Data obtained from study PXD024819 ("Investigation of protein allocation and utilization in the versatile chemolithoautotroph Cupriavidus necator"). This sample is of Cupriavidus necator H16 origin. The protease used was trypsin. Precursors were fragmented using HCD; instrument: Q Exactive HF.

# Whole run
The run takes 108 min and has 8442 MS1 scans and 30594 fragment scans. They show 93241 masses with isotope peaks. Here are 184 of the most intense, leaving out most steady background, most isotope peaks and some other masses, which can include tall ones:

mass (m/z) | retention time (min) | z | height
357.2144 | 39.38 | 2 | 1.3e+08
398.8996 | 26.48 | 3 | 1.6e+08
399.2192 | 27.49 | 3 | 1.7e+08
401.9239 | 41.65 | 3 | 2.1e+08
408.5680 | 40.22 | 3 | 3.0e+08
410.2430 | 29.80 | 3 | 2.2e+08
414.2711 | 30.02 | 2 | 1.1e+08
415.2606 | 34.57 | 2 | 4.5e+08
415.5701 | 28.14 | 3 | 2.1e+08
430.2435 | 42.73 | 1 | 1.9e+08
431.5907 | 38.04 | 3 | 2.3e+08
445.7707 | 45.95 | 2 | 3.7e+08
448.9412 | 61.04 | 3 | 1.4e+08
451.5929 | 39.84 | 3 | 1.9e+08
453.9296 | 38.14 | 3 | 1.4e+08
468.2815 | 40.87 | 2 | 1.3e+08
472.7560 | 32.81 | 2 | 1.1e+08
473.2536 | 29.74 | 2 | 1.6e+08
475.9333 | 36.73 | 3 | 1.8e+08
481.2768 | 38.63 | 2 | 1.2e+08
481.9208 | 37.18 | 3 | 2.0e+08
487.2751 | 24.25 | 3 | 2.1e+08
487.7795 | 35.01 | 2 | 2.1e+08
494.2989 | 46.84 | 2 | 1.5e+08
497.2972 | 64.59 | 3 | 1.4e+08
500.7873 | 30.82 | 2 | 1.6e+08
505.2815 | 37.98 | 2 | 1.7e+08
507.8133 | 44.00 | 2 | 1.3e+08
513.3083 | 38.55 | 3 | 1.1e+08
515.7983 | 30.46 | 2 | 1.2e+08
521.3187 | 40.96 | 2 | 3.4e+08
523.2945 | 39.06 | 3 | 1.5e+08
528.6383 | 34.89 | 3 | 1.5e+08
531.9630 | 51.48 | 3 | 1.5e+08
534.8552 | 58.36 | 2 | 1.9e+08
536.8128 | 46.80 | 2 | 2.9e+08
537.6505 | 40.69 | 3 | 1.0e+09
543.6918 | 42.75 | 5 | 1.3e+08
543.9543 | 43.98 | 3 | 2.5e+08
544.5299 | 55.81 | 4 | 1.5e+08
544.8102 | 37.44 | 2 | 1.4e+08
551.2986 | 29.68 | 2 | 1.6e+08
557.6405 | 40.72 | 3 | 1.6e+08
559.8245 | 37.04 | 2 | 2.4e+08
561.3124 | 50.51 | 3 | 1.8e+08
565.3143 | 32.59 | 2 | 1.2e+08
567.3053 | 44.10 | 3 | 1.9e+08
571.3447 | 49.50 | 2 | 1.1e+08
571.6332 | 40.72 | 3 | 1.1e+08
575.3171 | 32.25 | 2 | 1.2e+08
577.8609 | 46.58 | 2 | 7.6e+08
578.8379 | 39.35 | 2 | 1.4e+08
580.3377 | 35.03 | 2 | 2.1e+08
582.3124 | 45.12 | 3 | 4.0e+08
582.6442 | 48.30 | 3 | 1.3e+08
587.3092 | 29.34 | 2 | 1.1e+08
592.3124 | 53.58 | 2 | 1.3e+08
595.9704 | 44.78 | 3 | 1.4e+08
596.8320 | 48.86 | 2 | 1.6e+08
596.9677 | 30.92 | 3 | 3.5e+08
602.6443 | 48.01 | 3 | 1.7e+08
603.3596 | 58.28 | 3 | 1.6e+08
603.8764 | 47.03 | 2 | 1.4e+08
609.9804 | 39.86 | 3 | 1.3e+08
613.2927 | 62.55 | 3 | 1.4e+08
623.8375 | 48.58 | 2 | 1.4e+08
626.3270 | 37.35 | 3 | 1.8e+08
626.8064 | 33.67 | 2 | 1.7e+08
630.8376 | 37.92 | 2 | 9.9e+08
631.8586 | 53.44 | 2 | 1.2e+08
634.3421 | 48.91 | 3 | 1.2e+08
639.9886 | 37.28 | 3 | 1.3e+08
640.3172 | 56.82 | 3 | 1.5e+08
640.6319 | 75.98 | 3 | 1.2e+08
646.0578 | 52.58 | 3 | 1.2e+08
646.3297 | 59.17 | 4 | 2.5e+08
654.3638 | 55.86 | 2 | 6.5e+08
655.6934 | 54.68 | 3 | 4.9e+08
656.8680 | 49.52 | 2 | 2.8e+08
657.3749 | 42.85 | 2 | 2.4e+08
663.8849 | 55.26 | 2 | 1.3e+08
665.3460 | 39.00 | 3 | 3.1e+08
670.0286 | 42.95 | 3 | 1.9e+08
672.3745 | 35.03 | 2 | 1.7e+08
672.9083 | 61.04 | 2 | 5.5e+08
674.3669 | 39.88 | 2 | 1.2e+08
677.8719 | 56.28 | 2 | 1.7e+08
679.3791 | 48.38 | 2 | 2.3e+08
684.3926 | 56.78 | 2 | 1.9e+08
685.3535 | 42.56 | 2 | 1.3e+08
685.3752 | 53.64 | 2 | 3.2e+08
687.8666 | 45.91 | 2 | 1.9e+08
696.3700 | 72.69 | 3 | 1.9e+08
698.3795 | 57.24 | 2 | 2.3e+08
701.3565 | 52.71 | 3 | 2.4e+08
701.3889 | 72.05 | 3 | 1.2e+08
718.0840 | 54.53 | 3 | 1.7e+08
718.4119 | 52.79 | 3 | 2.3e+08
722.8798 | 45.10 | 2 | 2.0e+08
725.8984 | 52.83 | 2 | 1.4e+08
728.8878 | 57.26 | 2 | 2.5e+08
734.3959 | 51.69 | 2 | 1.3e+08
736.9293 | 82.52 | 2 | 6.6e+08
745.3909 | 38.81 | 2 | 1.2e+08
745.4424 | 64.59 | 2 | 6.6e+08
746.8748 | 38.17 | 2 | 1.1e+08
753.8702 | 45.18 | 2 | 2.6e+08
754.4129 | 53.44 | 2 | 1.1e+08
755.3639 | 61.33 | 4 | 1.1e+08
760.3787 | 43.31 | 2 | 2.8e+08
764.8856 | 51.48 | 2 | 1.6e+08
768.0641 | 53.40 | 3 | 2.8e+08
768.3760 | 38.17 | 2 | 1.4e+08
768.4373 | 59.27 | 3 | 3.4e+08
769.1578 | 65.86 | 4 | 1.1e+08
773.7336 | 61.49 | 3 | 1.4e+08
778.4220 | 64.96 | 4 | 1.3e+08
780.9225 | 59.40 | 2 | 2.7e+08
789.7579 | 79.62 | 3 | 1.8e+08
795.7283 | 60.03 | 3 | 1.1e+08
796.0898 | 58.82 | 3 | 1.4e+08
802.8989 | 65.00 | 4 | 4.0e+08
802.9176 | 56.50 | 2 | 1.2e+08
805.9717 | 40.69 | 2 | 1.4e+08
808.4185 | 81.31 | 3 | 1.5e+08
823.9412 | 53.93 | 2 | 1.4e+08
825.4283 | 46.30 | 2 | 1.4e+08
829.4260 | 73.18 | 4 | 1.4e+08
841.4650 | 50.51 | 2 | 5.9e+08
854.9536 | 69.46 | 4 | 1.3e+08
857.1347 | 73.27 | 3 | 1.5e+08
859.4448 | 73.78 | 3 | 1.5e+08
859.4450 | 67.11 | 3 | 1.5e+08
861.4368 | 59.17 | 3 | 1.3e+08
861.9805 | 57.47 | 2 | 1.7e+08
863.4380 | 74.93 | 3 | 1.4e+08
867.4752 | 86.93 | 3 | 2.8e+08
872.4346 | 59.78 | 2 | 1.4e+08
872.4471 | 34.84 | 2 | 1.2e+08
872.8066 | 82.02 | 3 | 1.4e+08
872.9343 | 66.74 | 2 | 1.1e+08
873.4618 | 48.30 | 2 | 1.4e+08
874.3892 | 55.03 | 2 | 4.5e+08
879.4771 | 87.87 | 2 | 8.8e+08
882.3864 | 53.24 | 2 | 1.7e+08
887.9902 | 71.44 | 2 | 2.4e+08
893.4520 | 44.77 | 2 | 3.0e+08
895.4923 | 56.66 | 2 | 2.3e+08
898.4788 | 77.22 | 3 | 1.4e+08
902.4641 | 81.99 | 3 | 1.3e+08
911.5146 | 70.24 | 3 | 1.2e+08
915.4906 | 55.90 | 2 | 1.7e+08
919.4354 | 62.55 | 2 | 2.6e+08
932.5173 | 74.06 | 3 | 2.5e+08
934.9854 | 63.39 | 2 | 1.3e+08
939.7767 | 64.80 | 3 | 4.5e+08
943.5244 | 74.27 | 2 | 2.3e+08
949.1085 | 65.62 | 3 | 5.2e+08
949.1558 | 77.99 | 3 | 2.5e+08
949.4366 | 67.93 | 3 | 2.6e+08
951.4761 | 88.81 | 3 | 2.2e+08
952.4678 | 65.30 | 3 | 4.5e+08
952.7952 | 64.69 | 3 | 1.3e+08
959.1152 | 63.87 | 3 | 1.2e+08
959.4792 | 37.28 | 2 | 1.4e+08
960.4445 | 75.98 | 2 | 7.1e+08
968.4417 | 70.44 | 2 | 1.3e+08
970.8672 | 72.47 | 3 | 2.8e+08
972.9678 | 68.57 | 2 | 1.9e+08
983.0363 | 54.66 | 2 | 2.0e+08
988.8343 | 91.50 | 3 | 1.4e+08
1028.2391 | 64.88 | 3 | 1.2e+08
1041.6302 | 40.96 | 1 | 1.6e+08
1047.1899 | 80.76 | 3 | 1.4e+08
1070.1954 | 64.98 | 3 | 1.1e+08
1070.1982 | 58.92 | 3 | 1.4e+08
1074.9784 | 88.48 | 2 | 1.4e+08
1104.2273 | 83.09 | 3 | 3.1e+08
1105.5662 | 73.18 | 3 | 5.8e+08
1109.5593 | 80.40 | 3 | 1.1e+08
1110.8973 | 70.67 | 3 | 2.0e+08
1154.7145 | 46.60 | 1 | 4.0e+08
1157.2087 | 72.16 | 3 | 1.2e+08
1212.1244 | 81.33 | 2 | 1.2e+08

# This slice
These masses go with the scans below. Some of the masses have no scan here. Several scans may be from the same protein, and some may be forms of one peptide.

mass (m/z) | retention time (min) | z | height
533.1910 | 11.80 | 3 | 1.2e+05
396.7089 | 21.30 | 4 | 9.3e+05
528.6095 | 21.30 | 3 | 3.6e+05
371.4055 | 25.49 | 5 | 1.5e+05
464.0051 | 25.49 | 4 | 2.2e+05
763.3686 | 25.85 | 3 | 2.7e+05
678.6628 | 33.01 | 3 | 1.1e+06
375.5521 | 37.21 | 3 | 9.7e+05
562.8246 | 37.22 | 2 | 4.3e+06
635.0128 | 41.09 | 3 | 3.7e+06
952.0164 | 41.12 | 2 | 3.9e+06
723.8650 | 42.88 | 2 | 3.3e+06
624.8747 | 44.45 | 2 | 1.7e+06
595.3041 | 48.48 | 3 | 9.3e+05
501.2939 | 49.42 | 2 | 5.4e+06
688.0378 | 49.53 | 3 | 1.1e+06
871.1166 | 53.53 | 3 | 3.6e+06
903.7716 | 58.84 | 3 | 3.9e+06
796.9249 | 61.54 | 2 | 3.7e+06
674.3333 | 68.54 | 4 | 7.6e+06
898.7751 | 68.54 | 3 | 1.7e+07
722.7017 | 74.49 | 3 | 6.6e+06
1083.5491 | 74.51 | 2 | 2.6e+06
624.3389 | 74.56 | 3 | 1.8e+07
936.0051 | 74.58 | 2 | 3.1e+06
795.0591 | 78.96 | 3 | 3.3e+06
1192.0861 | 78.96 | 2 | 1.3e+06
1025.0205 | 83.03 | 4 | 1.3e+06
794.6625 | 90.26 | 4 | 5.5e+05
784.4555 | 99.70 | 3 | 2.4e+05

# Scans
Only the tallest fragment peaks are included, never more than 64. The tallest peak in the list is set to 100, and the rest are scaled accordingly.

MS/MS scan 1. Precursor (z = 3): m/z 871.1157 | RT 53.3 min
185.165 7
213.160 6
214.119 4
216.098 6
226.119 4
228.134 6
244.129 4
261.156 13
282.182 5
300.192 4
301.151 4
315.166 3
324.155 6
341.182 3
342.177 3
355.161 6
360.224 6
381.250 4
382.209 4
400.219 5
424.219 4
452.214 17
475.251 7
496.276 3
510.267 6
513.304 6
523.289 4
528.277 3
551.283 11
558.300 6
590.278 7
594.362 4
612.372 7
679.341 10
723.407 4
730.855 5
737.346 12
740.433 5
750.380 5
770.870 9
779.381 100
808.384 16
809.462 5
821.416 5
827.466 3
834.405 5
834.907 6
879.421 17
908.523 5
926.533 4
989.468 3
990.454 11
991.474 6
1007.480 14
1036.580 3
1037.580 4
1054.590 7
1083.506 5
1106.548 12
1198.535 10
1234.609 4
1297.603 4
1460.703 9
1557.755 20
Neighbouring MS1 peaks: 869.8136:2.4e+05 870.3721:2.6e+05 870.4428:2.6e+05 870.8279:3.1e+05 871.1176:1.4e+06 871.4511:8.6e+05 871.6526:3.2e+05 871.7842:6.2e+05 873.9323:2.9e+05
Peak annotations: 261.156 is y2 +NK, 360.224 is y3 +V, 475.251 is y4 +D, 590.278 is y5 +D, 737.346 is y6 +F, 808.384 is y7 +A, 879.421 is y8 +A, 1007.480 is y9 +Q, 1106.548 is y10 +V, 1234.609 is y11 +Q, 1460.703 is y13 +PE, 730.855 is y13 2+, 1557.755 is y14 +P, 779.381 is y14 2+, 213.160 is b2 +VL, 300.192 is b3 +S, 513.304 is b5 +VN, 612.372 is b6 +V, 740.433 is b7 +Q, 827.466 is b8 +S, 926.533 is b9 +V, 1054.590 is b10 +Q, 244.129 is y2-NH3, 989.468 is y9-H2O, 990.454 is y9-NH3, 770.870 is y14-NH3 2+, 834.405 is y15-H2O 2+, 282.182 is b3-H2O, 381.250 is b4-H2O, 496.276 is b5-NH3, 594.362 is b6-H2O, 723.407 is b7-NH3, 908.523 is b9-H2O, 1036.580 is b10-H2O, 185.165 is a2, 214.119 is VN internal, 216.098 is QS internal, 226.119 is QP internal, 228.134 is VQ internal, 301.151 is SVN internal, 315.166 is VQS internal, 324.155 is PPE internal, 342.177 is NVQ internal, 355.161 is PEQ internal, 400.219 is SVNV internal, 452.214 is QPPE internal, 551.283 is PPEQV internal, 679.341 is PPEQVQ internal, 834.907 is y15-H2O 2+ 13C, 1037.580 is b10-H2O 13C
Proposed peptide: VLSVNVQSVQPPEQVQAAFDDVNK
Conf.: 65%
Also possible: VISVNVQSVQPPEQVQAAFDDVNK (35%)

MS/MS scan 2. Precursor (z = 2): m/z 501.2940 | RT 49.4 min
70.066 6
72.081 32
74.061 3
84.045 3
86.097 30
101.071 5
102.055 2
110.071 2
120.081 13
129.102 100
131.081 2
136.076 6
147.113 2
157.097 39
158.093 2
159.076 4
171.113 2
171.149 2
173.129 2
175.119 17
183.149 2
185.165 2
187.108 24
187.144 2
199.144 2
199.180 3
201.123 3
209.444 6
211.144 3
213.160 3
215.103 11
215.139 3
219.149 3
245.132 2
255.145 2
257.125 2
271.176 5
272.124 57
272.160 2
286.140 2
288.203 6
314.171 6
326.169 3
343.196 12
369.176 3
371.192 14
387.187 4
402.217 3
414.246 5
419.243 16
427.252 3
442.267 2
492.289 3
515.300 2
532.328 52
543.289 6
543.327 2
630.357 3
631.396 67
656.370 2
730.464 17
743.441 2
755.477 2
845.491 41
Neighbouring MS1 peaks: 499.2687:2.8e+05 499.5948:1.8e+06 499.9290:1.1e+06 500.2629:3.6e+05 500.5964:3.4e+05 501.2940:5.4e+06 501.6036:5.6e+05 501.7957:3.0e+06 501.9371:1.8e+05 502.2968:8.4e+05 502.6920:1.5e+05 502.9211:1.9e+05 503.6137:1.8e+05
Peak annotations: 175.119 is y1 +R, 288.203 is y2 +L, 419.243 is y3 +M, 532.328 is y4 +I, 631.396 is y5 +V, 730.464 is y6 +V, 845.491 is y7 +D, 157.097 is b2 +GV, 272.124 is b3 +D, 371.192 is b4 +V, 158.093 is y1-NH3, 271.176 is y2-NH3, 402.217 is y3-NH3, 515.300 is y4-NH3, 414.246 is y7-H2O 2+, 129.102 is a2, 343.196 is a4, 492.289 is precursor-H2O 2+, 171.149 is VV-CO internal, 185.165 is VI-CO internal, 187.108 is VD-CO internal, 199.144 is VV internal, 213.160 is VI internal, 215.103 is VD internal, 245.132 is IM internal, 314.171 is VDV internal, 427.252 is DVVI internal, 72.081 is immonium V, 86.097 is immonium L/I
Proposed peptide: GVDVVIMLR
Conf.: 99%

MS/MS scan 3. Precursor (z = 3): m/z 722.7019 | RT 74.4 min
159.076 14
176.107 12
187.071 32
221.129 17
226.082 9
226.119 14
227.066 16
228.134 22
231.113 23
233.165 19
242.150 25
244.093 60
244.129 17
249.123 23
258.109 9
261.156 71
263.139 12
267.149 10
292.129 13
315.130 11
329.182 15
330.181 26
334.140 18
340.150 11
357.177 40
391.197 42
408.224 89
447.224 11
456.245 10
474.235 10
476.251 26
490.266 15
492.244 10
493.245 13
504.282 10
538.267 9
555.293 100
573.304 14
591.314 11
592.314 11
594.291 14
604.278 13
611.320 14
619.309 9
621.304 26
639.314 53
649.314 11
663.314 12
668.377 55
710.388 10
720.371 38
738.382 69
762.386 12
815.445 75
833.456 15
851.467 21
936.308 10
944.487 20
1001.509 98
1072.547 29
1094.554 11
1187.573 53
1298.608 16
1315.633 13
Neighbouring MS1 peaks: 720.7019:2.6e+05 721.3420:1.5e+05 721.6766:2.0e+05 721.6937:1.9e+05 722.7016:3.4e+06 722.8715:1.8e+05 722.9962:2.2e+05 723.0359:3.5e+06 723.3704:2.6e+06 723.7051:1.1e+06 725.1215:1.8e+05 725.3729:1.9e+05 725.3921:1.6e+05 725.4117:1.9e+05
Peak annotations: 261.156 is y2 +NK, 408.224 is y3 +F, 555.293 is y4 +F, 668.377 is y5 +L, 815.445 is y6 +F, 944.487 is y7 +E, 1001.509 is y8 +G, 1072.547 is y9 +A, 1187.573 is y10 +D, 594.291 is y10 2+, 1315.633 is y11 +Q, 249.123 is b2 +FT, 476.251 is b4 +VQ, 639.314 is b5 +Y, 738.382 is b6 +V, 851.467 is b7 +I, 1094.554 is b9 +QD, 244.129 is y2-NH3, 391.197 is y3-NH3, 538.267 is y4-NH3, 1298.608 is y11-NH3, 649.314 is y11-H2O 2+, 231.113 is b2-H2O, 330.181 is b3-H2O, 621.304 is b5-H2O, 720.371 is b6-H2O, 833.456 is b7-H2O, 221.129 is a2, 611.320 is a5, 710.388 is a6, 159.076 is DA-CO internal, 187.071 is DA internal, 228.134 is VQ internal, 242.150 is IQ internal, 244.093 is QD internal, 258.109 is AGE internal, 263.139 is YV internal, 292.129 is QY internal, 315.130 is QDA internal, 329.182 is TVQ internal, 334.140 is GEF internal, 357.177 is IQD internal, 447.224 is GEFL internal, 456.245 is VIQD internal, 490.266 is VQYV internal, 492.244 is TVQY internal, 504.282 is QYVI internal
Proposed peptide: FTVQYVIQDAGEFLFFNK
Conf.: 99%

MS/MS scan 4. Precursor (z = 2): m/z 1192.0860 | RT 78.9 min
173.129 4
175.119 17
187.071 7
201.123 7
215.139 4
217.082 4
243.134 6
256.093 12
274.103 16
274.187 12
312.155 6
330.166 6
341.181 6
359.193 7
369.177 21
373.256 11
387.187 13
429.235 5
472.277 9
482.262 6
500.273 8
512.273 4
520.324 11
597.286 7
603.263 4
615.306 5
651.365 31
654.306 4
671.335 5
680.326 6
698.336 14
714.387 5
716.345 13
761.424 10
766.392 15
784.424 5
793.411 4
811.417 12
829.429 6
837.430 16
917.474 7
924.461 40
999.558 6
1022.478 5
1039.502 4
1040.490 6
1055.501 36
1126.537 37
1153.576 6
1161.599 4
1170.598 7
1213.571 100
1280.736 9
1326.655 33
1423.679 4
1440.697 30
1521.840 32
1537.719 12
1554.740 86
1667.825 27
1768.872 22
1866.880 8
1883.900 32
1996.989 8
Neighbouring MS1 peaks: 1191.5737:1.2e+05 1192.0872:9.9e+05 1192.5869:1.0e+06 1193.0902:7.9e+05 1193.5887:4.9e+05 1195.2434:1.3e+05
Peak annotations: 175.119 is y1 +R, 274.187 is y2 +V, 373.256 is y3 +V, 520.324 is y4 +F, 651.365 is y5 +M, 766.392 is y6 +D, 837.430 is y7 +A, 924.461 is y8 +S, 1055.501 is y9 +M, 1126.537 is y10 +A, 1213.571 is y11 +S, 1326.655 is y12 +L, 1440.697 is y13 +N, 1554.740 is y14 +N, 1667.825 is y15 +I, 1768.872 is y16 +T, 1883.900 is y17 +D, 1996.989 is y18 +L, 187.071 is b2 +GE, 274.103 is b3 +S, 387.187 is b4 +L, 500.273 is b5 +L, 716.345 is b7 +DT, 829.429 is b8 +I, 1170.598 is b11 +NNL, 1423.679 is y13-NH3, 1537.719 is y14-NH3, 1866.880 is y17-NH3, 256.093 is b3-H2O, 369.177 is b4-H2O, 482.262 is b5-H2O, 597.286 is b6-H2O, 698.336 is b7-H2O, 811.417 is b8-H2O, 1039.502 is b10-H2O, 1040.490 is b10-NH3, 1153.576 is b11-NH3, 359.193 is a4, 472.277 is a5, 173.129 is SL-CO internal, 201.123 is SL internal, 215.139 is TI internal, 217.082 is ES internal, 312.155 is ESL-H2O internal, 330.166 is ESL internal, 429.235 is SLLD internal
Proposed peptide: GESLLDTINNLSAMSADMFVVR
Conf.: 99%

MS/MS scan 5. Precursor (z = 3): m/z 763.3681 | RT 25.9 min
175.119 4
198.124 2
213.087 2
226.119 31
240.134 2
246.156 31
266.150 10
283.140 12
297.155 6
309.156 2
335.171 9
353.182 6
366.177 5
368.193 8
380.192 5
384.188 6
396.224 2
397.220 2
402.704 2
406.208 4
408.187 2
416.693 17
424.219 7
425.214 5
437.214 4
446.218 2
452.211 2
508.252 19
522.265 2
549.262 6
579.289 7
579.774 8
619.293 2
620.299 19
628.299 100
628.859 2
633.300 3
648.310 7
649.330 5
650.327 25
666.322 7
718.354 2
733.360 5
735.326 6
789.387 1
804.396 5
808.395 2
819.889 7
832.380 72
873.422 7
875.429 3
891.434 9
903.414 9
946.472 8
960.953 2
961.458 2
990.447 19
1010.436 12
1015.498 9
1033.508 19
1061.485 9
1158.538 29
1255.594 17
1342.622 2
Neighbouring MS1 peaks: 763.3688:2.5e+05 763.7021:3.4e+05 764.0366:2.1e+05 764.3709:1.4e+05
Peak annotations: 175.119 is y1 +R, 246.156 is y2 +A, 549.262 is y5 +STD, 620.299 is y6 +A, 735.326 is y7 +D, 832.380 is y8 +P, 416.693 is y8 2+, 903.414 is y9 +A, 452.211 is y9 2+, 990.447 is y10 +S, 1061.485 is y11 +A, 1158.538 is y12 +P, 579.774 is y12 2+, 1255.594 is y13 +P, 628.299 is y13 2+, 1342.622 is y14 +S, 819.889 is y18 2+, 960.953 is y21 2+ +PGQ, 240.134 is b3 +AAP, 368.193 is b4 +Q, 522.265 is b6 +PG, 650.327 is b7 +Q, 804.396 is b9 +PG, 875.429 is b10 +A, 946.472 is b11 +A, 1033.508 is b12 +S, 619.293 is y13-H2O 2+, 633.300 is b7-NH3, 1015.498 is b12-H2O, 198.124 is PQ-CO internal, 213.087 is PD internal, 226.119 is PQ internal, 266.150 is PPA internal, 283.140 is QPG internal, 297.155 is APQ internal, 353.182 is ASPP internal, 380.192 is PQPG internal, 384.188 is PGAAS internal, 424.219 is PPASA internal, 437.214 is PGQPG internal, 508.252 is PQPGQ internal, 961.458 is y21 2+ 13C
Proposed peptide: AAPQPGQPGAASPPASAPDASTDAR
Conf.: 99%

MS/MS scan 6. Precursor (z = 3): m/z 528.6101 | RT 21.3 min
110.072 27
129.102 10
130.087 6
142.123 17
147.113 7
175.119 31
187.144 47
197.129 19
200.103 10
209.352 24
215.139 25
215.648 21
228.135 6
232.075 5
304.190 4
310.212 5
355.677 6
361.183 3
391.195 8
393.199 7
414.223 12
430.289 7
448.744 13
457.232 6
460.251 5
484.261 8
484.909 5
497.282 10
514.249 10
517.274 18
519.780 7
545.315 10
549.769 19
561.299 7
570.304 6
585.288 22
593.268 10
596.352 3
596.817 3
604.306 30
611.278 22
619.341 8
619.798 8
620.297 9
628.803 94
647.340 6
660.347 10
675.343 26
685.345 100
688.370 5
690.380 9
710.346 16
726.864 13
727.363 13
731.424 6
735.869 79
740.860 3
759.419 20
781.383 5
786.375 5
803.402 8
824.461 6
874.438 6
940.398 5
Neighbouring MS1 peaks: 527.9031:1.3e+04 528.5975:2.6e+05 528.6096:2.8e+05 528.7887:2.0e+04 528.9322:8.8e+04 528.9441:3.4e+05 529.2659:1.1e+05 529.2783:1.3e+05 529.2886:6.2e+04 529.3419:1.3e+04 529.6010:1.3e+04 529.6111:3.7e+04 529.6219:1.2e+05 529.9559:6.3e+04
Peak annotations: 175.119 is y1 +R, 430.289 is y3 +VR, 215.648 is y3 2+, 545.315 is y4 +D, 660.347 is y5 +D, 514.249 is y8 2+ +HTE, 549.769 is y9 2+ +A, 585.288 is y10 2+ +A, 628.803 is y11 2+ +S, 685.345 is y12 2+ +L, 457.232 is y12 3+, 735.869 is y13 2+ +T, 215.139 is b2 +IT, 619.798 is y11-H2O 2+, 726.864 is y13-H2O 2+, 727.363 is y13-NH3 2+, 197.129 is b2-H2O, 310.212 is b3-H2O, 187.144 is a2, 110.072 is immonium H, 620.297 is y11-H2O 2+ 13C
Proposed peptide: ITLSAAHTEDDVRR
Conf.: 99%
Likely also present: EHSGTVVAQASGVADR/3 at m/z 528.60, with 361.183 is y3, 460.251 is y4, 517.274 is y5, 604.306 is y6, 611.278 is b6, 675.343 is y7, 710.346 is b7, 781.383 is b8, 803.402 is y8, 874.438 is y9

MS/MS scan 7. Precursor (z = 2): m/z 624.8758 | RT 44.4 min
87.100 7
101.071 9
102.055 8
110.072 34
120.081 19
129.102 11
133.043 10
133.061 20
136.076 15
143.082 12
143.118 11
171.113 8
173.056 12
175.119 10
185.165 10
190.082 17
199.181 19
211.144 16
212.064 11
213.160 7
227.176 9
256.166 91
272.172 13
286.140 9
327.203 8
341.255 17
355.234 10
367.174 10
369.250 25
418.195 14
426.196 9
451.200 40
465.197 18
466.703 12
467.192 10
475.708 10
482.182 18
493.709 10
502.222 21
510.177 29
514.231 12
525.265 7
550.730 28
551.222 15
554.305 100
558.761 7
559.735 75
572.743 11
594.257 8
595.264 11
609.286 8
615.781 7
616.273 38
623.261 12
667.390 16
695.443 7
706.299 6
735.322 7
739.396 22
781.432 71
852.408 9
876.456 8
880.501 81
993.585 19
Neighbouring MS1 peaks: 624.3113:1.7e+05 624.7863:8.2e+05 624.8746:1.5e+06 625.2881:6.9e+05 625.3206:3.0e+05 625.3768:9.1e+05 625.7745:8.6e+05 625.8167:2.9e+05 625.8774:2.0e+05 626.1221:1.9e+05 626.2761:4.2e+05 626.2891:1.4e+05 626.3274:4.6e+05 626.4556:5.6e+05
Peak annotations: 175.119 is y1 +R, 272.172 is y2 +P, 554.305 is y5 +PGQ, 667.390 is y6 +L, 781.432 is y7 +N, 880.501 is y8 +V, 993.585 is y9 +I, 143.082 is b2 +AA, 256.166 is b3 +L, 369.250 is b4 +I, 695.443 is b7 +VNL, 341.255 is a4, 327.203 is IVN internal, 101.071 is immonium Q
Proposed peptide: AALIVNLPGQPR
Conf.: 99%

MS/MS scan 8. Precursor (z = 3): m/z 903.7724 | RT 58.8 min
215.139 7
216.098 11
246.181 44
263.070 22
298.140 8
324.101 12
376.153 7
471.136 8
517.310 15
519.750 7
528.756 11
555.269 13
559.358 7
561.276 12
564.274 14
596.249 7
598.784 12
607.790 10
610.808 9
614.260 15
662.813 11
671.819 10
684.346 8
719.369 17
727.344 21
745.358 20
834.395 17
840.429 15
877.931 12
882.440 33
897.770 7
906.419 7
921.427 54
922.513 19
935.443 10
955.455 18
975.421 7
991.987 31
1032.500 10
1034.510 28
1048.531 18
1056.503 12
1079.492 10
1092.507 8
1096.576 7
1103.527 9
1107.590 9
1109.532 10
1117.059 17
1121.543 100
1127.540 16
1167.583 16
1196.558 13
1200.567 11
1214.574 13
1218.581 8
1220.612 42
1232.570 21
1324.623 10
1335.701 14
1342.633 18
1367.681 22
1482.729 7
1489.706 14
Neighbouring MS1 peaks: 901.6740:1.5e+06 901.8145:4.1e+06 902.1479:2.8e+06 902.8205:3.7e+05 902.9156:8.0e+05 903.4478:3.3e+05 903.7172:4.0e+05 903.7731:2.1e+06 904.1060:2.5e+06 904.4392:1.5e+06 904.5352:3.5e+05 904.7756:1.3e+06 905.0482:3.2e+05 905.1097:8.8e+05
Peak annotations: 246.181 is y2 +VK, 517.310 is y4 +RD, 719.369 is y6 +SD, 834.395 is y7 +D, 921.427 is y8 +S, 1034.510 is y9 +L, 1121.543 is y10 +S, 561.276 is y10 2+, 1220.612 is y11 +V, 610.808 is y11 2+, 1367.681 is y12 +F, 684.346 is y12 2+, 877.931 is y16 2+, 935.443 is y17 2+ +D, 991.987 is y18 2+ +L, 1048.531 is y19 2+ +I, 1117.059 is y20 2+ +H, 1167.583 is y21 2+ +T, 263.070 is b2 +DM(ox), 376.153 is b3 +I, 614.260 is b5 +TH, 727.344 is b6 +I, 840.429 is b7 +L, 955.455 is b8 +D, 1056.503 is b9 +T, 528.756 is b9 2+, 1127.540 is b10 +A, 564.274 is b10 2+, 1214.574 is b11 +S, 607.790 is b11 2+, 1342.633 is b12 +Q, 671.819 is b12 2+, 1489.706 is b13 +F, 745.358 is b13 2+, 1232.570 is b22 2+, 1103.527 is y10-H2O, 596.249 is b5-H2O, 519.750 is b9-H2O 2+, 1109.532 is b10-H2O, 555.269 is b10-H2O 2+, 1196.558 is b11-H2O, 598.784 is b11-H2O 2+, 1324.623 is b12-H2O, 662.813 is b12-H2O 2+, 882.440 is precursor-CH4SO 3+, 897.770 is precursor-H2O 3+, 215.139 is IT internal, 216.098 is SQ internal
Proposed peptide: DM(ox)ITHILDTASQFVSLSDSDRDVK
Conf.: 99%

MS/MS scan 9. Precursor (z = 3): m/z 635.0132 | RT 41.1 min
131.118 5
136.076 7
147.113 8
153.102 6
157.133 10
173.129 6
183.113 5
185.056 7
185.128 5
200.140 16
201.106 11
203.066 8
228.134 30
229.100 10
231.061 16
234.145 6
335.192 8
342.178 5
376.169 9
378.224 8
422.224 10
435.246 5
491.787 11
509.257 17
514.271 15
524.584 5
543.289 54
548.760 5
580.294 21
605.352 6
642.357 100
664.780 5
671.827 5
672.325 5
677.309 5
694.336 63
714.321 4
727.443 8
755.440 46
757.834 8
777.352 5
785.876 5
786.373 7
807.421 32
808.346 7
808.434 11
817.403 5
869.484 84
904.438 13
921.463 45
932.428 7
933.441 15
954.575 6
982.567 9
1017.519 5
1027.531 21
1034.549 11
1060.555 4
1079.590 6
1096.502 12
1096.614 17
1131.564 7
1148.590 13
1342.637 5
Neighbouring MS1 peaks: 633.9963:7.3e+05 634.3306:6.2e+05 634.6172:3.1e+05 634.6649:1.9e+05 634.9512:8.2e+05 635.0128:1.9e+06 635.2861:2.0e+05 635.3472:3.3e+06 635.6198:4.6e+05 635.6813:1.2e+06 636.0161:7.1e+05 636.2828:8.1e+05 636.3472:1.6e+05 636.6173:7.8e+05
Peak annotations: 147.113 is y1 +K, 234.145 is y2 +S, 335.192 is y3 +T, 422.224 is y4 +S, 509.257 is y5 +S, 580.294 is y6 +A, 694.336 is y7 +N, 807.421 is y8 +I, 921.463 is y9 +N, 1034.549 is y10 +L, 1148.590 is y11 +N, 543.289 is b5, 642.357 is b6 +V, 755.440 is b7 +L, 378.224 is b7 2+, 869.484 is b8 +N, 435.246 is b8 2+, 982.567 is b9 +L, 491.787 is b9 2+, 1096.614 is b10 +N, 605.352 is b11 2+ +I, 677.309 is y7-NH3, 904.438 is y9-NH3, 1017.519 is y10-NH3, 1131.564 is y11-NH3, 1079.590 is b10-NH3, 727.443 is a7, 954.575 is a9, 200.140 is LN-CO internal, 228.134 is LN internal, 342.178 is NLN internal
Proposed peptide: RLSADVLNLNINASSTSK
Conf.: 99%

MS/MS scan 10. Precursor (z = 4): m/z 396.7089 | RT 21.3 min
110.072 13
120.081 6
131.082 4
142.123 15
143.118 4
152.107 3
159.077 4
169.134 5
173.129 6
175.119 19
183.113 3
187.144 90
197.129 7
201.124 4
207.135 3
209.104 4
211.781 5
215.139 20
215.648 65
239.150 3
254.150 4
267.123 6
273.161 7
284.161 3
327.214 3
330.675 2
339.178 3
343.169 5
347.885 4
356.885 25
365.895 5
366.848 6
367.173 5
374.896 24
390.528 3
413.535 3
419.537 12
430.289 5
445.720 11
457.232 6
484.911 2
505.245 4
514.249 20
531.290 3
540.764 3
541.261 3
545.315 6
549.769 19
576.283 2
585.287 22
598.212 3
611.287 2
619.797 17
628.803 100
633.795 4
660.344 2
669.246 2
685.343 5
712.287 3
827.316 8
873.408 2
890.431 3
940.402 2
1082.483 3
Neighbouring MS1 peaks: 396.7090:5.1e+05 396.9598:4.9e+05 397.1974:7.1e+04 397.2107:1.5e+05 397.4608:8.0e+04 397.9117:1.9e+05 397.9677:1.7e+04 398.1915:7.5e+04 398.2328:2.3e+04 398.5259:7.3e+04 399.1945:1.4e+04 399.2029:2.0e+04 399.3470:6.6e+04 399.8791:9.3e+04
Same neutral mass as scan 6, in a different charge state and at about the same time. The peaks in common include that scan's y4, y5, y8 2+, y9 2+, y10 2+, y11 2+, y12 2+ and y12 3+.
Peak annotations: 175.119 is y1 +R, 430.289 is y3 +VR, 215.648 is y3 2+, 545.315 is y4 +D, 273.161 is y4 2+, 660.344 is y5 +D, 330.675 is y5 2+, 890.431 is y7 +TE, 445.720 is y7 2+, 514.249 is y8 2+ +H, 343.169 is y8 3+, 549.769 is y9 2+ +A, 366.848 is y9 3+, 585.287 is y10 2+ +A, 390.528 is y10 3+, 628.803 is y11 2+ +S, 419.537 is y11 3+, 685.343 is y12 2+ +L, 457.232 is y12 3+, 215.139 is b2 +IT, 207.135 is y3-NH3 2+, 873.408 is y7-NH3, 505.245 is y8-H2O 2+, 540.764 is y9-H2O 2+, 541.261 is y9-NH3 2+, 576.283 is y10-H2O 2+, 619.797 is y11-H2O 2+, 197.129 is b2-H2O, 187.144 is a2, 131.082 is SA-CO internal, 159.077 is SA internal, 173.129 is LS-CO internal, 183.113 is LS-H2O internal, 201.124 is LS internal, 209.104 is AH internal, 367.173 is SAAH internal, 110.072 is immonium H
Proposed peptide: ITLSAAHTEDDVRR
Conf.: 99%

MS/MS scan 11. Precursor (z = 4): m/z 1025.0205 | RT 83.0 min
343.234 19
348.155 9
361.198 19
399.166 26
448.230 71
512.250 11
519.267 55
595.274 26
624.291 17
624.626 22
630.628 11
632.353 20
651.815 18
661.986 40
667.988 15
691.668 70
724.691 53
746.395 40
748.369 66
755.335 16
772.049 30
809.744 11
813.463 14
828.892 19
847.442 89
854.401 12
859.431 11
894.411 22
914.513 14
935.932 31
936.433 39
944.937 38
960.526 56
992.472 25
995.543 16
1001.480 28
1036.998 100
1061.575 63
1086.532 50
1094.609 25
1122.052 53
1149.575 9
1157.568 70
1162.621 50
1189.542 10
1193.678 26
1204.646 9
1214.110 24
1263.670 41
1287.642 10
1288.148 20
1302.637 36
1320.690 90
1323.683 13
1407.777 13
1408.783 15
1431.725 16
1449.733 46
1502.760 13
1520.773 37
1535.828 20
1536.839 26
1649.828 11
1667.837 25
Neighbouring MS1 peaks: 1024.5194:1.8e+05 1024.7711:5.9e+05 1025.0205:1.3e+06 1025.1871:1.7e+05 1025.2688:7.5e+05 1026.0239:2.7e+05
Peak annotations: no ion series assigned
Proposed peptide: unknown

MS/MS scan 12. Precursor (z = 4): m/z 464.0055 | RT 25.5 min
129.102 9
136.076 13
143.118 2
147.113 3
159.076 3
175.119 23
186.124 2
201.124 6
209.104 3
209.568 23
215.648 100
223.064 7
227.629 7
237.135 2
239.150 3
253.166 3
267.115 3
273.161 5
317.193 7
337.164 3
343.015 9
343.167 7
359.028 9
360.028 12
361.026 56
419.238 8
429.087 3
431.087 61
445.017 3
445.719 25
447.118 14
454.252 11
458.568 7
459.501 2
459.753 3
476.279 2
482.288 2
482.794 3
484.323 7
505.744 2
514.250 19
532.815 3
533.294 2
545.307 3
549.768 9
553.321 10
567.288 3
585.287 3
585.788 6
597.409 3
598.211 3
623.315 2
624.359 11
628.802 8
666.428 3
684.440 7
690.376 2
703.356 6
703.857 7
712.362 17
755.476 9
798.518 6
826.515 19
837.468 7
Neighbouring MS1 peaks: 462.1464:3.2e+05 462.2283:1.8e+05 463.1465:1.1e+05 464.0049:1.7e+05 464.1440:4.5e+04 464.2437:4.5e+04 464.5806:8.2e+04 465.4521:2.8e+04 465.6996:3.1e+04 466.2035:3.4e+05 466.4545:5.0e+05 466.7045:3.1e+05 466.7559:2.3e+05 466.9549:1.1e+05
Compared with scan 6, this peptide measures about 269.18 Da heavier. Shared peaks include scan 6's y1, y3 2+, y8 2+, y9 2+, y10 2+ and y11 2+. Shifted by that mass: scan 6's b2 to 484.323 (b4 here).
Peak annotations: 175.119 is y1 +R, 215.648 is y3 2+ +VR, 273.161 is y4 2+ +D, 445.719 is y7 2+ +TED, 514.250 is y8 2+ +H, 343.167 is y8 3+, 549.768 is y9 2+ +A, 585.287 is y10 2+ +A, 628.802 is y11 2+ +S, 484.323 is b4, 597.409 is b5 +L, 684.440 is b6 +S, 755.476 is b7 +A, 826.515 is b8 +A, 482.288 is b9 2+ +H, 532.815 is b10 2+ +T, 712.362 is b13 2+ +EDD, 253.166 is b2-NH3, 666.428 is b6-H2O, 703.356 is b13-H2O 2+, 798.518 is a8, 459.501 is precursor-H2O 4+, 459.753 is precursor-NH3 4+, 159.076 is SA internal, 201.124 is LS internal, 209.104 is AH internal, 703.857 is b13-H2O 2+ 13C
Proposed peptide: LRITLSAAHTEDDVRR
Conf.: 99%

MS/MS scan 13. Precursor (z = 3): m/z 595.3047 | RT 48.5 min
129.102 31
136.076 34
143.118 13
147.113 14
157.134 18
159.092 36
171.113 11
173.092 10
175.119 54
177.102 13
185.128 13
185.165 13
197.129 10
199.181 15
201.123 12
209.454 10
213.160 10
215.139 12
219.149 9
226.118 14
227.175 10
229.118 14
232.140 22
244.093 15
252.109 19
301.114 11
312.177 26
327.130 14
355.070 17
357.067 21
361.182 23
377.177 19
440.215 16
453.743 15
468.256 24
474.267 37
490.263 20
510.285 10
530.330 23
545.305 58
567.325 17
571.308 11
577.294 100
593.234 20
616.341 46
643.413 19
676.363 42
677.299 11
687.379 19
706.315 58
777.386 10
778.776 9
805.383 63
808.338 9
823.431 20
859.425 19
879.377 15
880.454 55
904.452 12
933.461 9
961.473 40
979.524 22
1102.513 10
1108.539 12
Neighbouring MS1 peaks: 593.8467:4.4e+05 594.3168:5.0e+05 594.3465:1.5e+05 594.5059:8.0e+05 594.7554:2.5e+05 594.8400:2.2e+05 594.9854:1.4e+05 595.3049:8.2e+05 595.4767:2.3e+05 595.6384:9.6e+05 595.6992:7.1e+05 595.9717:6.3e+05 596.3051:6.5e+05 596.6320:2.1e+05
Peak annotations: 175.119 is y1 +R, 377.177 is y3 +SD, 490.263 is y4 +I, 577.294 is y5 +S, 676.363 is y6 +V, 823.431 is y7 +F, 880.454 is y8 +G, 979.524 is y9 +V, 252.109 is b2 +NH, 593.234 is b5 +PDE, 706.315 is b6 +L, 805.383 is b7 +V, 904.452 is b8 +V, 961.473 is b9 +G, 1108.539 is b10 +F, 777.386 is a7
Proposed peptide: NHPDELVVGFVSISDR
Conf.: 99%

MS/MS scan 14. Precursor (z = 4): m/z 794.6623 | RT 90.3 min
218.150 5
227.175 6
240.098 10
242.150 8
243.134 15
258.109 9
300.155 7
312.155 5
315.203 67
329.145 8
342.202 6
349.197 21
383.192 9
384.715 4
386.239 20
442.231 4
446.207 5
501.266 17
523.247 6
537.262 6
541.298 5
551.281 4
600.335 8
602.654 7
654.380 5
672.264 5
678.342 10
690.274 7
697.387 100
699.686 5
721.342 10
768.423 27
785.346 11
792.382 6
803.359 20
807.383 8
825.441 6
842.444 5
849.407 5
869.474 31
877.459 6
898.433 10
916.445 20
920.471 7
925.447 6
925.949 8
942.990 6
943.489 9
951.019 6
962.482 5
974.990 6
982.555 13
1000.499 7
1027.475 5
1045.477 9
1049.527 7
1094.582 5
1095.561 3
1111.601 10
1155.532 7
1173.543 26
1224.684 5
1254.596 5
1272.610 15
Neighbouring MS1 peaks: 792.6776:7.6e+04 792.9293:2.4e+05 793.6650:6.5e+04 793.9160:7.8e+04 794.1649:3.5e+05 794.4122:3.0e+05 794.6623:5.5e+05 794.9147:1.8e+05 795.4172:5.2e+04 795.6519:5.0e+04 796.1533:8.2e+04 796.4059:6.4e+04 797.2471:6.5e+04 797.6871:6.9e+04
Peak annotations: no ion series assigned
Proposed peptide: not identified

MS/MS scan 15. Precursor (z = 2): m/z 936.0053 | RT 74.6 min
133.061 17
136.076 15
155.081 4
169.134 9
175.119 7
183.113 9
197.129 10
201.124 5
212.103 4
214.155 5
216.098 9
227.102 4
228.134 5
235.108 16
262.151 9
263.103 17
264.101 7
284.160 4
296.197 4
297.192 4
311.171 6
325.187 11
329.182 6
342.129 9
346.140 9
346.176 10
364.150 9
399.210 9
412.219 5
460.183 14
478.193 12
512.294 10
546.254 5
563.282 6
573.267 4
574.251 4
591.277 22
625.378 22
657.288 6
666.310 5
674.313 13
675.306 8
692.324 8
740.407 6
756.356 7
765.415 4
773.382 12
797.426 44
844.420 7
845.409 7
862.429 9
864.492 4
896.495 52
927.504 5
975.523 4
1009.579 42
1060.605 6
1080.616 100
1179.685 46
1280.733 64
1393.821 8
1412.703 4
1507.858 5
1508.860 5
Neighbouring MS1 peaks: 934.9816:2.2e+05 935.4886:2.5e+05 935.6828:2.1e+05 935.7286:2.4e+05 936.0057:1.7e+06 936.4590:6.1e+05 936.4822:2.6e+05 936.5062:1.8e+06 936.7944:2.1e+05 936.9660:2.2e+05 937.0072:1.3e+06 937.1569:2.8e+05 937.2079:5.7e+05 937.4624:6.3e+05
Peak annotations: 175.119 is y1 +R, 262.151 is y2 +S, 399.210 is y3 +H, 512.294 is y4 +L, 625.378 is y5 +I, 740.407 is y6 +D, 797.426 is y7 +G, 896.495 is y8 +V, 1009.579 is y9 +I, 1080.616 is y10 +A, 1179.685 is y11 +V, 1280.733 is y12 +T, 1393.821 is y13 +L, 1507.858 is y14 +N, 263.103 is b2 +DF, 364.150 is b3 +T, 478.193 is b4 +N, 591.277 is b5 +L, 692.324 is b6 +T, 862.429 is b8 +VA, 975.523 is b9 +I, 346.140 is b3-H2O, 460.183 is b4-H2O, 573.267 is b5-H2O, 574.251 is b5-NH3, 674.313 is b6-H2O, 773.382 is b7-H2O, 844.420 is b8-H2O, 845.409 is b8-NH3, 235.108 is a2, 563.282 is a5, 183.113 is TV-H2O internal, 201.124 is TV internal, 216.098 is TN internal, 228.134 is NL internal, 311.171 is TNL-H2O internal, 329.182 is TNL internal, 1508.860 is y14 13C
Proposed peptide: DFTNLTVAIVGDILHSR
Conf.: 99%

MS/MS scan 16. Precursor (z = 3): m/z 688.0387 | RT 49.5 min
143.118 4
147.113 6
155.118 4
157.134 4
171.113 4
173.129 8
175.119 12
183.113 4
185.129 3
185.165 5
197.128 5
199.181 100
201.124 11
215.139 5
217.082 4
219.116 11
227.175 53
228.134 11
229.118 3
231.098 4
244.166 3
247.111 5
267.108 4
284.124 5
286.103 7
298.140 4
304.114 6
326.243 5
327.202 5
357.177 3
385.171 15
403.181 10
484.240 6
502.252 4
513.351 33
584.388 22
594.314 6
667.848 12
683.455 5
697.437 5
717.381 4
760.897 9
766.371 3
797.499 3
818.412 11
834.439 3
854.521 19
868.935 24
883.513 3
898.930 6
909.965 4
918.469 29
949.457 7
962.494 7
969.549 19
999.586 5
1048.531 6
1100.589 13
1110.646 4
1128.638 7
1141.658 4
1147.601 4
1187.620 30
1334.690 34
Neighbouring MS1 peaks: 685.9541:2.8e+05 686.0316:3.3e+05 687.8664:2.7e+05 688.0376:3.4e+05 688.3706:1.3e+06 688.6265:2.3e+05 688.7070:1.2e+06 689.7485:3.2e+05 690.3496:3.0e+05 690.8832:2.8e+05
Peak annotations: 147.113 is y1 +K, 513.351 is y4 +PLR, 584.388 is y5 +A, 683.455 is y6 +V, 797.499 is y7 +N, 854.521 is y8 +G, 969.549 is y9 +D, 1100.589 is y10 +M, 1187.620 is y11 +S, 594.314 is y11 2+, 1334.690 is y12 +F, 667.848 is y12 2+, 717.381 is y13 2+ +V, 760.897 is y14 2+ +S, 818.412 is y15 2+ +D, 868.935 is y16 2+ +T, 918.469 is y17 2+ +V, 227.175 is b2 +LI, 326.243 is b3 +V, 199.181 is a2, 143.118 is VA-CO internal, 171.113 is VA internal, 173.129 is VT-CO internal, 183.113 is VT-H2O internal, 201.124 is VT internal, 217.082 is TD internal, 286.103 is TDS-H2O internal, 304.114 is TDS internal, 403.181 is VTDS internal
Proposed peptide: LIVTDSVFSMDGNVAPLRK
Conf.: 99%

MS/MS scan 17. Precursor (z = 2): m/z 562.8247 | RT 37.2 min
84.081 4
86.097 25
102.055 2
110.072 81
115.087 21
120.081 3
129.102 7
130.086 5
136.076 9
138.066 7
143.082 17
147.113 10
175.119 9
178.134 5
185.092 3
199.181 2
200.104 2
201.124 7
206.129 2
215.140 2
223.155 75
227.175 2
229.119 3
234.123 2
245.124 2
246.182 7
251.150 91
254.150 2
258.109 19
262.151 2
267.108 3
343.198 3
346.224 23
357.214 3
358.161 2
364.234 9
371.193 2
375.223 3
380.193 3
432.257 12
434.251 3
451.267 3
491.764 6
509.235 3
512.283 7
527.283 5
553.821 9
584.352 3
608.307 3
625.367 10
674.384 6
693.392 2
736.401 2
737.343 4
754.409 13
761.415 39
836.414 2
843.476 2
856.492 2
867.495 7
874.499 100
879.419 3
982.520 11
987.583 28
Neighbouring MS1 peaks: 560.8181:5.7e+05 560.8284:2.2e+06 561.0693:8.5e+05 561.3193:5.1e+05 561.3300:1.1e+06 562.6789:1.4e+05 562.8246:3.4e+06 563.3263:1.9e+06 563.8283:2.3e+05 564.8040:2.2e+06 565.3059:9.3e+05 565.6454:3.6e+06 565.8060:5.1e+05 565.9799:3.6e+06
Peak annotations: 175.119 is y1 +R, 262.151 is y2 +S, 432.257 is y4 +GL, 674.384 is y6 +IE, 761.415 is y7 +S, 874.499 is y8 +L, 987.583 is y9 +L, 251.150 is b2 +HL, 364.234 is b3 +L, 451.267 is b4 +S, 693.392 is b6 +IE, 245.124 is y2-NH3, 856.492 is y8-H2O, 346.224 is b3-H2O, 223.155 is a2, 553.821 is precursor-H2O 2+, 199.181 is LL-CO internal, 201.124 is LS internal, 227.175 is LL internal, 86.097 is immonium L/I, 102.055 is immonium E, 110.072 is immonium H
Proposed peptide: HLLSIEGLSR
Conf.: 99%

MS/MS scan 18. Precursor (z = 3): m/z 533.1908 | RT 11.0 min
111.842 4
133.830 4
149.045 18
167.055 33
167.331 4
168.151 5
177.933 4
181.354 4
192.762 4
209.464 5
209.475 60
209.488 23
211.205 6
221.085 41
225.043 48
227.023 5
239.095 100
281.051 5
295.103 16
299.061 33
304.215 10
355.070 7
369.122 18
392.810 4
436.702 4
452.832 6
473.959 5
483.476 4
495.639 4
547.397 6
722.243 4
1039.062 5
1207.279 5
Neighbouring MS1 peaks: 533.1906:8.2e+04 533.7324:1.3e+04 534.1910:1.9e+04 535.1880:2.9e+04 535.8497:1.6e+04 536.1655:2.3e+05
Peak annotations: no ion series assigned
Proposed peptide: none found

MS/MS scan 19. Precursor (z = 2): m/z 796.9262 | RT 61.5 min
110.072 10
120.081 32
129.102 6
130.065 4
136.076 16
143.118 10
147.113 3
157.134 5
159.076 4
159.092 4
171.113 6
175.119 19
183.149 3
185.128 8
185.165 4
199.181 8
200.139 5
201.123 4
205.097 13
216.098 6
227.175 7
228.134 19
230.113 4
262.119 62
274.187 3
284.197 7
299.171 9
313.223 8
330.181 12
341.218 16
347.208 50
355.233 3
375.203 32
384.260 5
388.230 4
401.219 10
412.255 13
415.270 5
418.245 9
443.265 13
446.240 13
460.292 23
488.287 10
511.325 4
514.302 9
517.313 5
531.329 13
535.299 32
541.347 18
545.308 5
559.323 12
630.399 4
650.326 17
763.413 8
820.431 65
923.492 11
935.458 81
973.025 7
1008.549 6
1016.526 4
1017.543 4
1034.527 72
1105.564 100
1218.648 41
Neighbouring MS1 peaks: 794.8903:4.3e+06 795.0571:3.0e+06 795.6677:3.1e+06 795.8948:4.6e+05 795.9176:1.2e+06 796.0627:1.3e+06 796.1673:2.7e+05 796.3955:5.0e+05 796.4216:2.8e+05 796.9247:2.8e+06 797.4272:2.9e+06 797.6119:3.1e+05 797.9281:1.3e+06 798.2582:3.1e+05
Peak annotations: 175.119 is y1 +R, 274.187 is y2 +V, 388.230 is y3 +N, 535.299 is y4 +F, 650.326 is y5 +D, 763.413 is y6 +I, 820.431 is y7 +G, 935.458 is y8 +D, 1034.527 is y9 +V, 1105.564 is y10 +A, 1218.648 is y11 +L, 205.097 is b2 +FG, 262.119 is b3 +G, 375.203 is b4 +L, 488.287 is b5 +L, 559.323 is b6 +A, 1016.526 is y9-H2O, 347.208 is a4, 460.292 is a5, 531.329 is a6, 143.118 is GL-CO internal, 157.134 is LA-CO internal, 171.113 is GL internal, 185.128 is LA internal, 199.181 is LL-CO internal, 227.175 is LL internal, 228.134 is GGL internal, 284.197 is GLL internal, 341.218 is GGLL internal, 355.233 is GLLA internal, 120.081 is immonium F
Proposed peptide: FGGLLAVDGIDFNVR
Conf.: 99%

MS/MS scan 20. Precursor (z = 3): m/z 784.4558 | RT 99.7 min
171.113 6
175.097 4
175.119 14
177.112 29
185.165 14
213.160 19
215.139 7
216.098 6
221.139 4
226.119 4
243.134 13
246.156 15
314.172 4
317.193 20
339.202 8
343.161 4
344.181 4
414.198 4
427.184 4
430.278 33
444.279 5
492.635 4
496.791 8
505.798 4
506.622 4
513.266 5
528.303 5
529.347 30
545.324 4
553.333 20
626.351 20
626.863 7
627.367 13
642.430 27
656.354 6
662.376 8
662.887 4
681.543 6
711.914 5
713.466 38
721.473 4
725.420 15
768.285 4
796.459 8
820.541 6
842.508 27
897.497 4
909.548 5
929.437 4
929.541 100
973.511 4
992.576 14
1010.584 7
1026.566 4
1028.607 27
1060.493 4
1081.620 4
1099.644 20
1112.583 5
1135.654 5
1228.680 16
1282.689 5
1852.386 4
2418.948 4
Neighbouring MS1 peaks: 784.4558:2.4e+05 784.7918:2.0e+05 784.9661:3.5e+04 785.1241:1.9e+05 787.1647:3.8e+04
Peak annotations: 175.119 is y1 +R, 246.156 is y2 +A, 317.193 is y3 +A, 430.278 is y4 +L, 529.347 is y5 +V, 642.430 is y6 +L, 713.466 is y7 +A, 842.508 is y8 +E, 929.541 is y9 +S, 1028.607 is y10 +V, 1099.644 is y11 +A, 1228.680 is y12 +E, 171.113 is b2 +VA, 414.198 is b4 +N(deam)Q, 513.266 is b5 +V, 626.351 is b6 +I, 725.420 is b7 +V, 796.459 is b8 +A, 909.548 is b9 +L, 1010.584 is b10 +T, 505.798 is y10-H2O 2+, 992.576 is b10-H2O, 185.165 is VI-CO internal, 213.160 is VI internal, 215.139 is LT internal, 243.134 is IE internal, 314.172 is IEA internal, 343.161 is N(deam)QV internal, 344.181 is TIE internal
Proposed peptide: VAN(deam)QVIVALTIEAVSEALVLAAR
Conf.: 90%
Also possible: VANQ(deam)VIVALTIEAVSEALVLAAR (5%)

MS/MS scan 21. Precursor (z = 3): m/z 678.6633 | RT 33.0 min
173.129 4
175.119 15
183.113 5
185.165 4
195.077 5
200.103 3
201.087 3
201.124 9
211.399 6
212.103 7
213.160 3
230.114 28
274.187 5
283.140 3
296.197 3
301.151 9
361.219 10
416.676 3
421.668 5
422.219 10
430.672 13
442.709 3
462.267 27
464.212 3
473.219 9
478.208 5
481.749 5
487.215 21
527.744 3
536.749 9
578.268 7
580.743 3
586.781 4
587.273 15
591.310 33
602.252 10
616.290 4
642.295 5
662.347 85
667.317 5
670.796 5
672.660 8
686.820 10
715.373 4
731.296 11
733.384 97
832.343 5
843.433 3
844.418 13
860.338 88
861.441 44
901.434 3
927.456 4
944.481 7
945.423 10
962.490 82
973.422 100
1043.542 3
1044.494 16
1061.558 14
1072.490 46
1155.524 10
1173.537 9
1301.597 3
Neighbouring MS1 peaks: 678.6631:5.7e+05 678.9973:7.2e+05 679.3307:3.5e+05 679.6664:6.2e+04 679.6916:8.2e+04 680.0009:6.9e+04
Peak annotations: 175.119 is y1 +R, 274.187 is y2 +V, 361.219 is y3 +S, 462.267 is y4 +T, 591.310 is y5 +E, 662.347 is y6 +A, 733.384 is y7 +A, 861.441 is y8 +Q, 962.490 is y9 +T, 481.749 is y9 2+, 1061.558 is y10 +V, 602.252 is b6, 731.296 is b7 +E, 860.338 is b8 +E, 430.672 is b8 2+, 973.422 is b9 +L, 487.215 is b9 2+, 1072.490 is b10 +V, 536.749 is b10 2+, 1173.537 is b11 +T, 587.273 is b11 2+, 1301.597 is b12 +Q, 686.820 is b13 2+ +A, 715.373 is y7-H2O, 843.433 is y8-H2O, 844.418 is y8-NH3, 422.219 is y8-H2O 2+, 944.481 is y9-H2O, 1043.542 is y10-H2O, 421.668 is b8-H2O 2+, 478.208 is b9-H2O 2+, 527.744 is b10-H2O 2+, 1155.524 is b11-H2O, 578.268 is b11-H2O 2+, 642.295 is b12-H2O 2+, 832.343 is a8, 945.423 is a9, 1044.494 is a10, 672.660 is precursor-H2O 3+, 173.129 is VT-CO internal, 183.113 is VT-H2O internal, 185.165 is LV-CO internal, 200.103 is QA internal, 201.087 is AE internal, 201.124 is VT internal, 212.103 is TQ-H2O internal, 213.160 is LV internal, 230.114 is TQ internal, 283.140 is TQA-H2O internal, 301.151 is TQA internal
Proposed peptide: TDRGGDEELVTQAAETSVR
Conf.: 99%

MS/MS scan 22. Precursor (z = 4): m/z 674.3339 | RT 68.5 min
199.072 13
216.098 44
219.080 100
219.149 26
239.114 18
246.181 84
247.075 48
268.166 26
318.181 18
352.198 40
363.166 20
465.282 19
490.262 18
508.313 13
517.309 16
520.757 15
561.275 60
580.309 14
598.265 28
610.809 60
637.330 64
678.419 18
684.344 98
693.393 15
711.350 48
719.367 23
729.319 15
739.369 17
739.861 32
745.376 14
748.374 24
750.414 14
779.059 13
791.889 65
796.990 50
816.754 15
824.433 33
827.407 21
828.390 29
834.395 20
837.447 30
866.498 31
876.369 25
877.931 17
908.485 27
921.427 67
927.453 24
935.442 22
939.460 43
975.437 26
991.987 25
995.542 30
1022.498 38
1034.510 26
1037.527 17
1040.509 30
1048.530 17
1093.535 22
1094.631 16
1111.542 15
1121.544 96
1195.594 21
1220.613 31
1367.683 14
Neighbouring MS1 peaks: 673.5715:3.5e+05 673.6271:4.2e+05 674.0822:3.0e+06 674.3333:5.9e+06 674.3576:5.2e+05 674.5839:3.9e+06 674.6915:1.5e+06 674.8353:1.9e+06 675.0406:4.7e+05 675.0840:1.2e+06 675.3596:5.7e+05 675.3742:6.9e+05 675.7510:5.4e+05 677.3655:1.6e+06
Peak annotations: 246.181 is y2 +VK, 517.309 is y4 +RD, 719.367 is y6 +SD, 834.395 is y7 +D, 921.427 is y8 +S, 1034.510 is y9 +L, 1121.544 is y10 +S, 561.275 is y10 2+, 1220.613 is y11 +V, 610.809 is y11 2+, 1367.683 is y12 +F, 684.344 is y12 2+, 748.374 is y13 2+ +Q, 791.889 is y14 2+ +S, 827.407 is y15 2+ +A, 877.931 is y16 2+ +T, 935.442 is y17 2+ +D, 991.987 is y18 2+ +L, 1048.530 is y19 2+ +I, 247.075 is b2 +DM, 598.265 is b5 +ITH, 711.350 is b6 +I, 824.433 is b7 +L, 939.460 is b8 +D, 1040.509 is b9 +T, 520.757 is b9 2+, 1111.542 is b10 +A, 739.369 is y13-H2O 2+, 739.861 is y13-NH3 2+, 1022.498 is b9-H2O, 1093.535 is b10-H2O, 219.080 is a2, 216.098 is SQ internal, 239.114 is TH internal, 352.198 is ITH internal, 363.166 is SQF internal, 465.282 is ITHI internal
Proposed peptide: DMITHILDTASQFVSLSDSDRDVK at M+1
Conf.: 99%

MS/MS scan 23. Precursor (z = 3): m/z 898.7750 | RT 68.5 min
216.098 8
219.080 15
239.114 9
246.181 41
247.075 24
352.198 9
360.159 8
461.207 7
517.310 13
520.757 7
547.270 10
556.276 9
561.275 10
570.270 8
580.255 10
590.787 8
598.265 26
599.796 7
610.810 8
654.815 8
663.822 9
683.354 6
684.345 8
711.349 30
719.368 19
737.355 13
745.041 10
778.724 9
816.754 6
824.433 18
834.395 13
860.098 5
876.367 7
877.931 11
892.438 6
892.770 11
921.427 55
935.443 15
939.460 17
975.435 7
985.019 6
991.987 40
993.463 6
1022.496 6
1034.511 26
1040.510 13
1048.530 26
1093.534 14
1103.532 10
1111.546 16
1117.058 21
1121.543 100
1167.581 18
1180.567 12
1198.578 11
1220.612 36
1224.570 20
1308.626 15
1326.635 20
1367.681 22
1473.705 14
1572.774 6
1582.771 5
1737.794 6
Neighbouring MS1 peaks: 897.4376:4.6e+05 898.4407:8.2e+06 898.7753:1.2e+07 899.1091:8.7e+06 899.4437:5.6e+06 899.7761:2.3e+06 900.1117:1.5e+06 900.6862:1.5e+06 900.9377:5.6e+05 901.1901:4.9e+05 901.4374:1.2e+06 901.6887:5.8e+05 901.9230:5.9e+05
Peak annotations: 246.181 is y2 +VK, 517.310 is y4 +RD, 719.368 is y6 +SD, 834.395 is y7 +D, 921.427 is y8 +S, 1034.511 is y9 +L, 1121.543 is y10 +S, 561.275 is y10 2+, 1220.612 is y11 +V, 610.810 is y11 2+, 1367.681 is y12 +F, 684.345 is y12 2+, 1582.771 is y14 +SQ, 877.931 is y16 2+ +TA, 935.443 is y17 2+ +D, 991.987 is y18 2+ +L, 1048.530 is y19 2+ +I, 1117.058 is y20 2+ +H, 1167.581 is y21 2+ +T, 778.724 is y21 3+, 860.098 is y23 3+ +MI, 247.075 is b2 +DM, 360.159 is b3 +I, 461.207 is b4 +T, 598.265 is b5 +H, 711.349 is b6 +I, 824.433 is b7 +L, 939.460 is b8 +D, 1040.510 is b9 +T, 520.757 is b9 2+, 1111.546 is b10 +A, 556.276 is b10 2+, 1198.578 is b11 +S, 599.796 is b11 2+, 1326.635 is b12 +Q, 663.822 is b12 2+, 1473.705 is b13 +F, 737.355 is b13 2+, 1572.774 is b14 +V, 1224.570 is b22 2+, 1103.532 is y10-H2O, 580.255 is b5-H2O, 1022.496 is b9-H2O, 1093.534 is b10-H2O, 547.270 is b10-H2O 2+, 1180.567 is b11-H2O, 590.787 is b11-H2O 2+, 1308.626 is b12-H2O, 654.815 is b12-H2O 2+, 219.080 is a2, 570.270 is a5, 683.354 is a6, 892.438 is precursor-H2O 3+, 892.770 is precursor-NH3 3+, 216.098 is SQ internal, 239.114 is TH internal, 352.198 is ITH internal
Proposed peptide: DMITHILDTASQFVSLSDSDRDVK at M+1
Conf.: 99%

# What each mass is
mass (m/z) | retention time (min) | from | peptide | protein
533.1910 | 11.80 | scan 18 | unknown | -
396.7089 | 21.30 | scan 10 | ITLSAAHTEDDVRR | bioF
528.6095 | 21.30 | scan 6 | ITLSAAHTEDDVRR | bioF
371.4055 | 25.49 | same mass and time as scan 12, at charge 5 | LRITLSAAHTEDDVRR | bioF
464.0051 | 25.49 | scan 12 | LRITLSAAHTEDDVRR | bioF
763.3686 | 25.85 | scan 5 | AAPQPGQPGAASPPASAPDASTDAR | hflC2
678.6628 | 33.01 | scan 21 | TDRGGDEELVTQAAETSVR | hflC2
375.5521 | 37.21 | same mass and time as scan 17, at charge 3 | HLLSIEGLSR | pyrB
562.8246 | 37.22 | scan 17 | HLLSIEGLSR | pyrB
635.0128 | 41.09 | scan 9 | RLSADVLNLNINASSTSK | pyrB
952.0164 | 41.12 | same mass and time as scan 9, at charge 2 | RLSADVLNLNINASSTSK | pyrB
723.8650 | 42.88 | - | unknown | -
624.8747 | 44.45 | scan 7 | AALIVNLPGQPR | mog
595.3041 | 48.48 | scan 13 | NHPDELVVGFVSISDR | mog
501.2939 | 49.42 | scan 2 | GVDVVIMLR | pyrB
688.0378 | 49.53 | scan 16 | LIVTDSVFSMDGNVAPLRK | bioF
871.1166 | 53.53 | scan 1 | VLSVNVQSVQPPEQVQAAFDDVNK (I or L uncertain) | hflC2
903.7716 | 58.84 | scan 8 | DM(ox)ITHILDTASQFVSLSDSDRDVK | pyrB
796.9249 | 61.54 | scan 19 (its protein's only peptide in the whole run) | FGGLLAVDGIDFNVR | livG1 (rests on one peptide)
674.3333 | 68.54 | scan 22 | DMITHILDTASQFVSLSDSDRDVK at M+1 | pyrB
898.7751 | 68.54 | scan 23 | DMITHILDTASQFVSLSDSDRDVK at M+1 | pyrB
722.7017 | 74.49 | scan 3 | FTVQYVIQDAGEFLFFNK | hflC2
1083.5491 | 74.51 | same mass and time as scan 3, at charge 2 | FTVQYVIQDAGEFLFFNK | hflC2
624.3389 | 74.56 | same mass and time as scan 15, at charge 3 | DFTNLTVAIVGDILHSR | pyrB
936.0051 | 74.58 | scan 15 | DFTNLTVAIVGDILHSR | pyrB
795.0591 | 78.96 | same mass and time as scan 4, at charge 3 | GESLLDTINNLSAMSADMFVVR | pyrB
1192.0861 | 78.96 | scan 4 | GESLLDTINNLSAMSADMFVVR | pyrB
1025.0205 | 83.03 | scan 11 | unknown | -
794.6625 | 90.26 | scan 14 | unknown | -
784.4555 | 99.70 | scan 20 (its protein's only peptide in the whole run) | VAN(deam)QVIVALTIEAVSEALVLAAR (site uncertain) | 2-hydroxy-3-oxopropionate reductase (Q0K2P2) (rests on one peptide)

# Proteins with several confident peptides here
- Scans 1, 3, 5 and 21: 4 peptides of Protein HflK (hflC2, Q0K969). These scans cover residues 206-242, 282-305 and 416-440 of its 453 residues.
- Scans 2, 4, 8, 9, 15, 17, 22 and 23: 6 peptides of Aspartate carbamoyltransferase catalytic subunit (pyrB, Q0K7N2). These scans cover residues 18-51, 82-121, 168-184 and 231-239 of its 324 residues.
- Scans 6, 10, 12 and 16: 3 peptides of 8-amino-7-oxononanoate synthase (bioF, Q0KF88). These scans cover residues 179-197 and 374-389 of its 404 residues.
- Scans 7 and 13: 2 peptides of Molybdopterin adenylyltransferase (mog, Q0K885). These scans cover residues 11-26 and 142-153 of its 212 residues.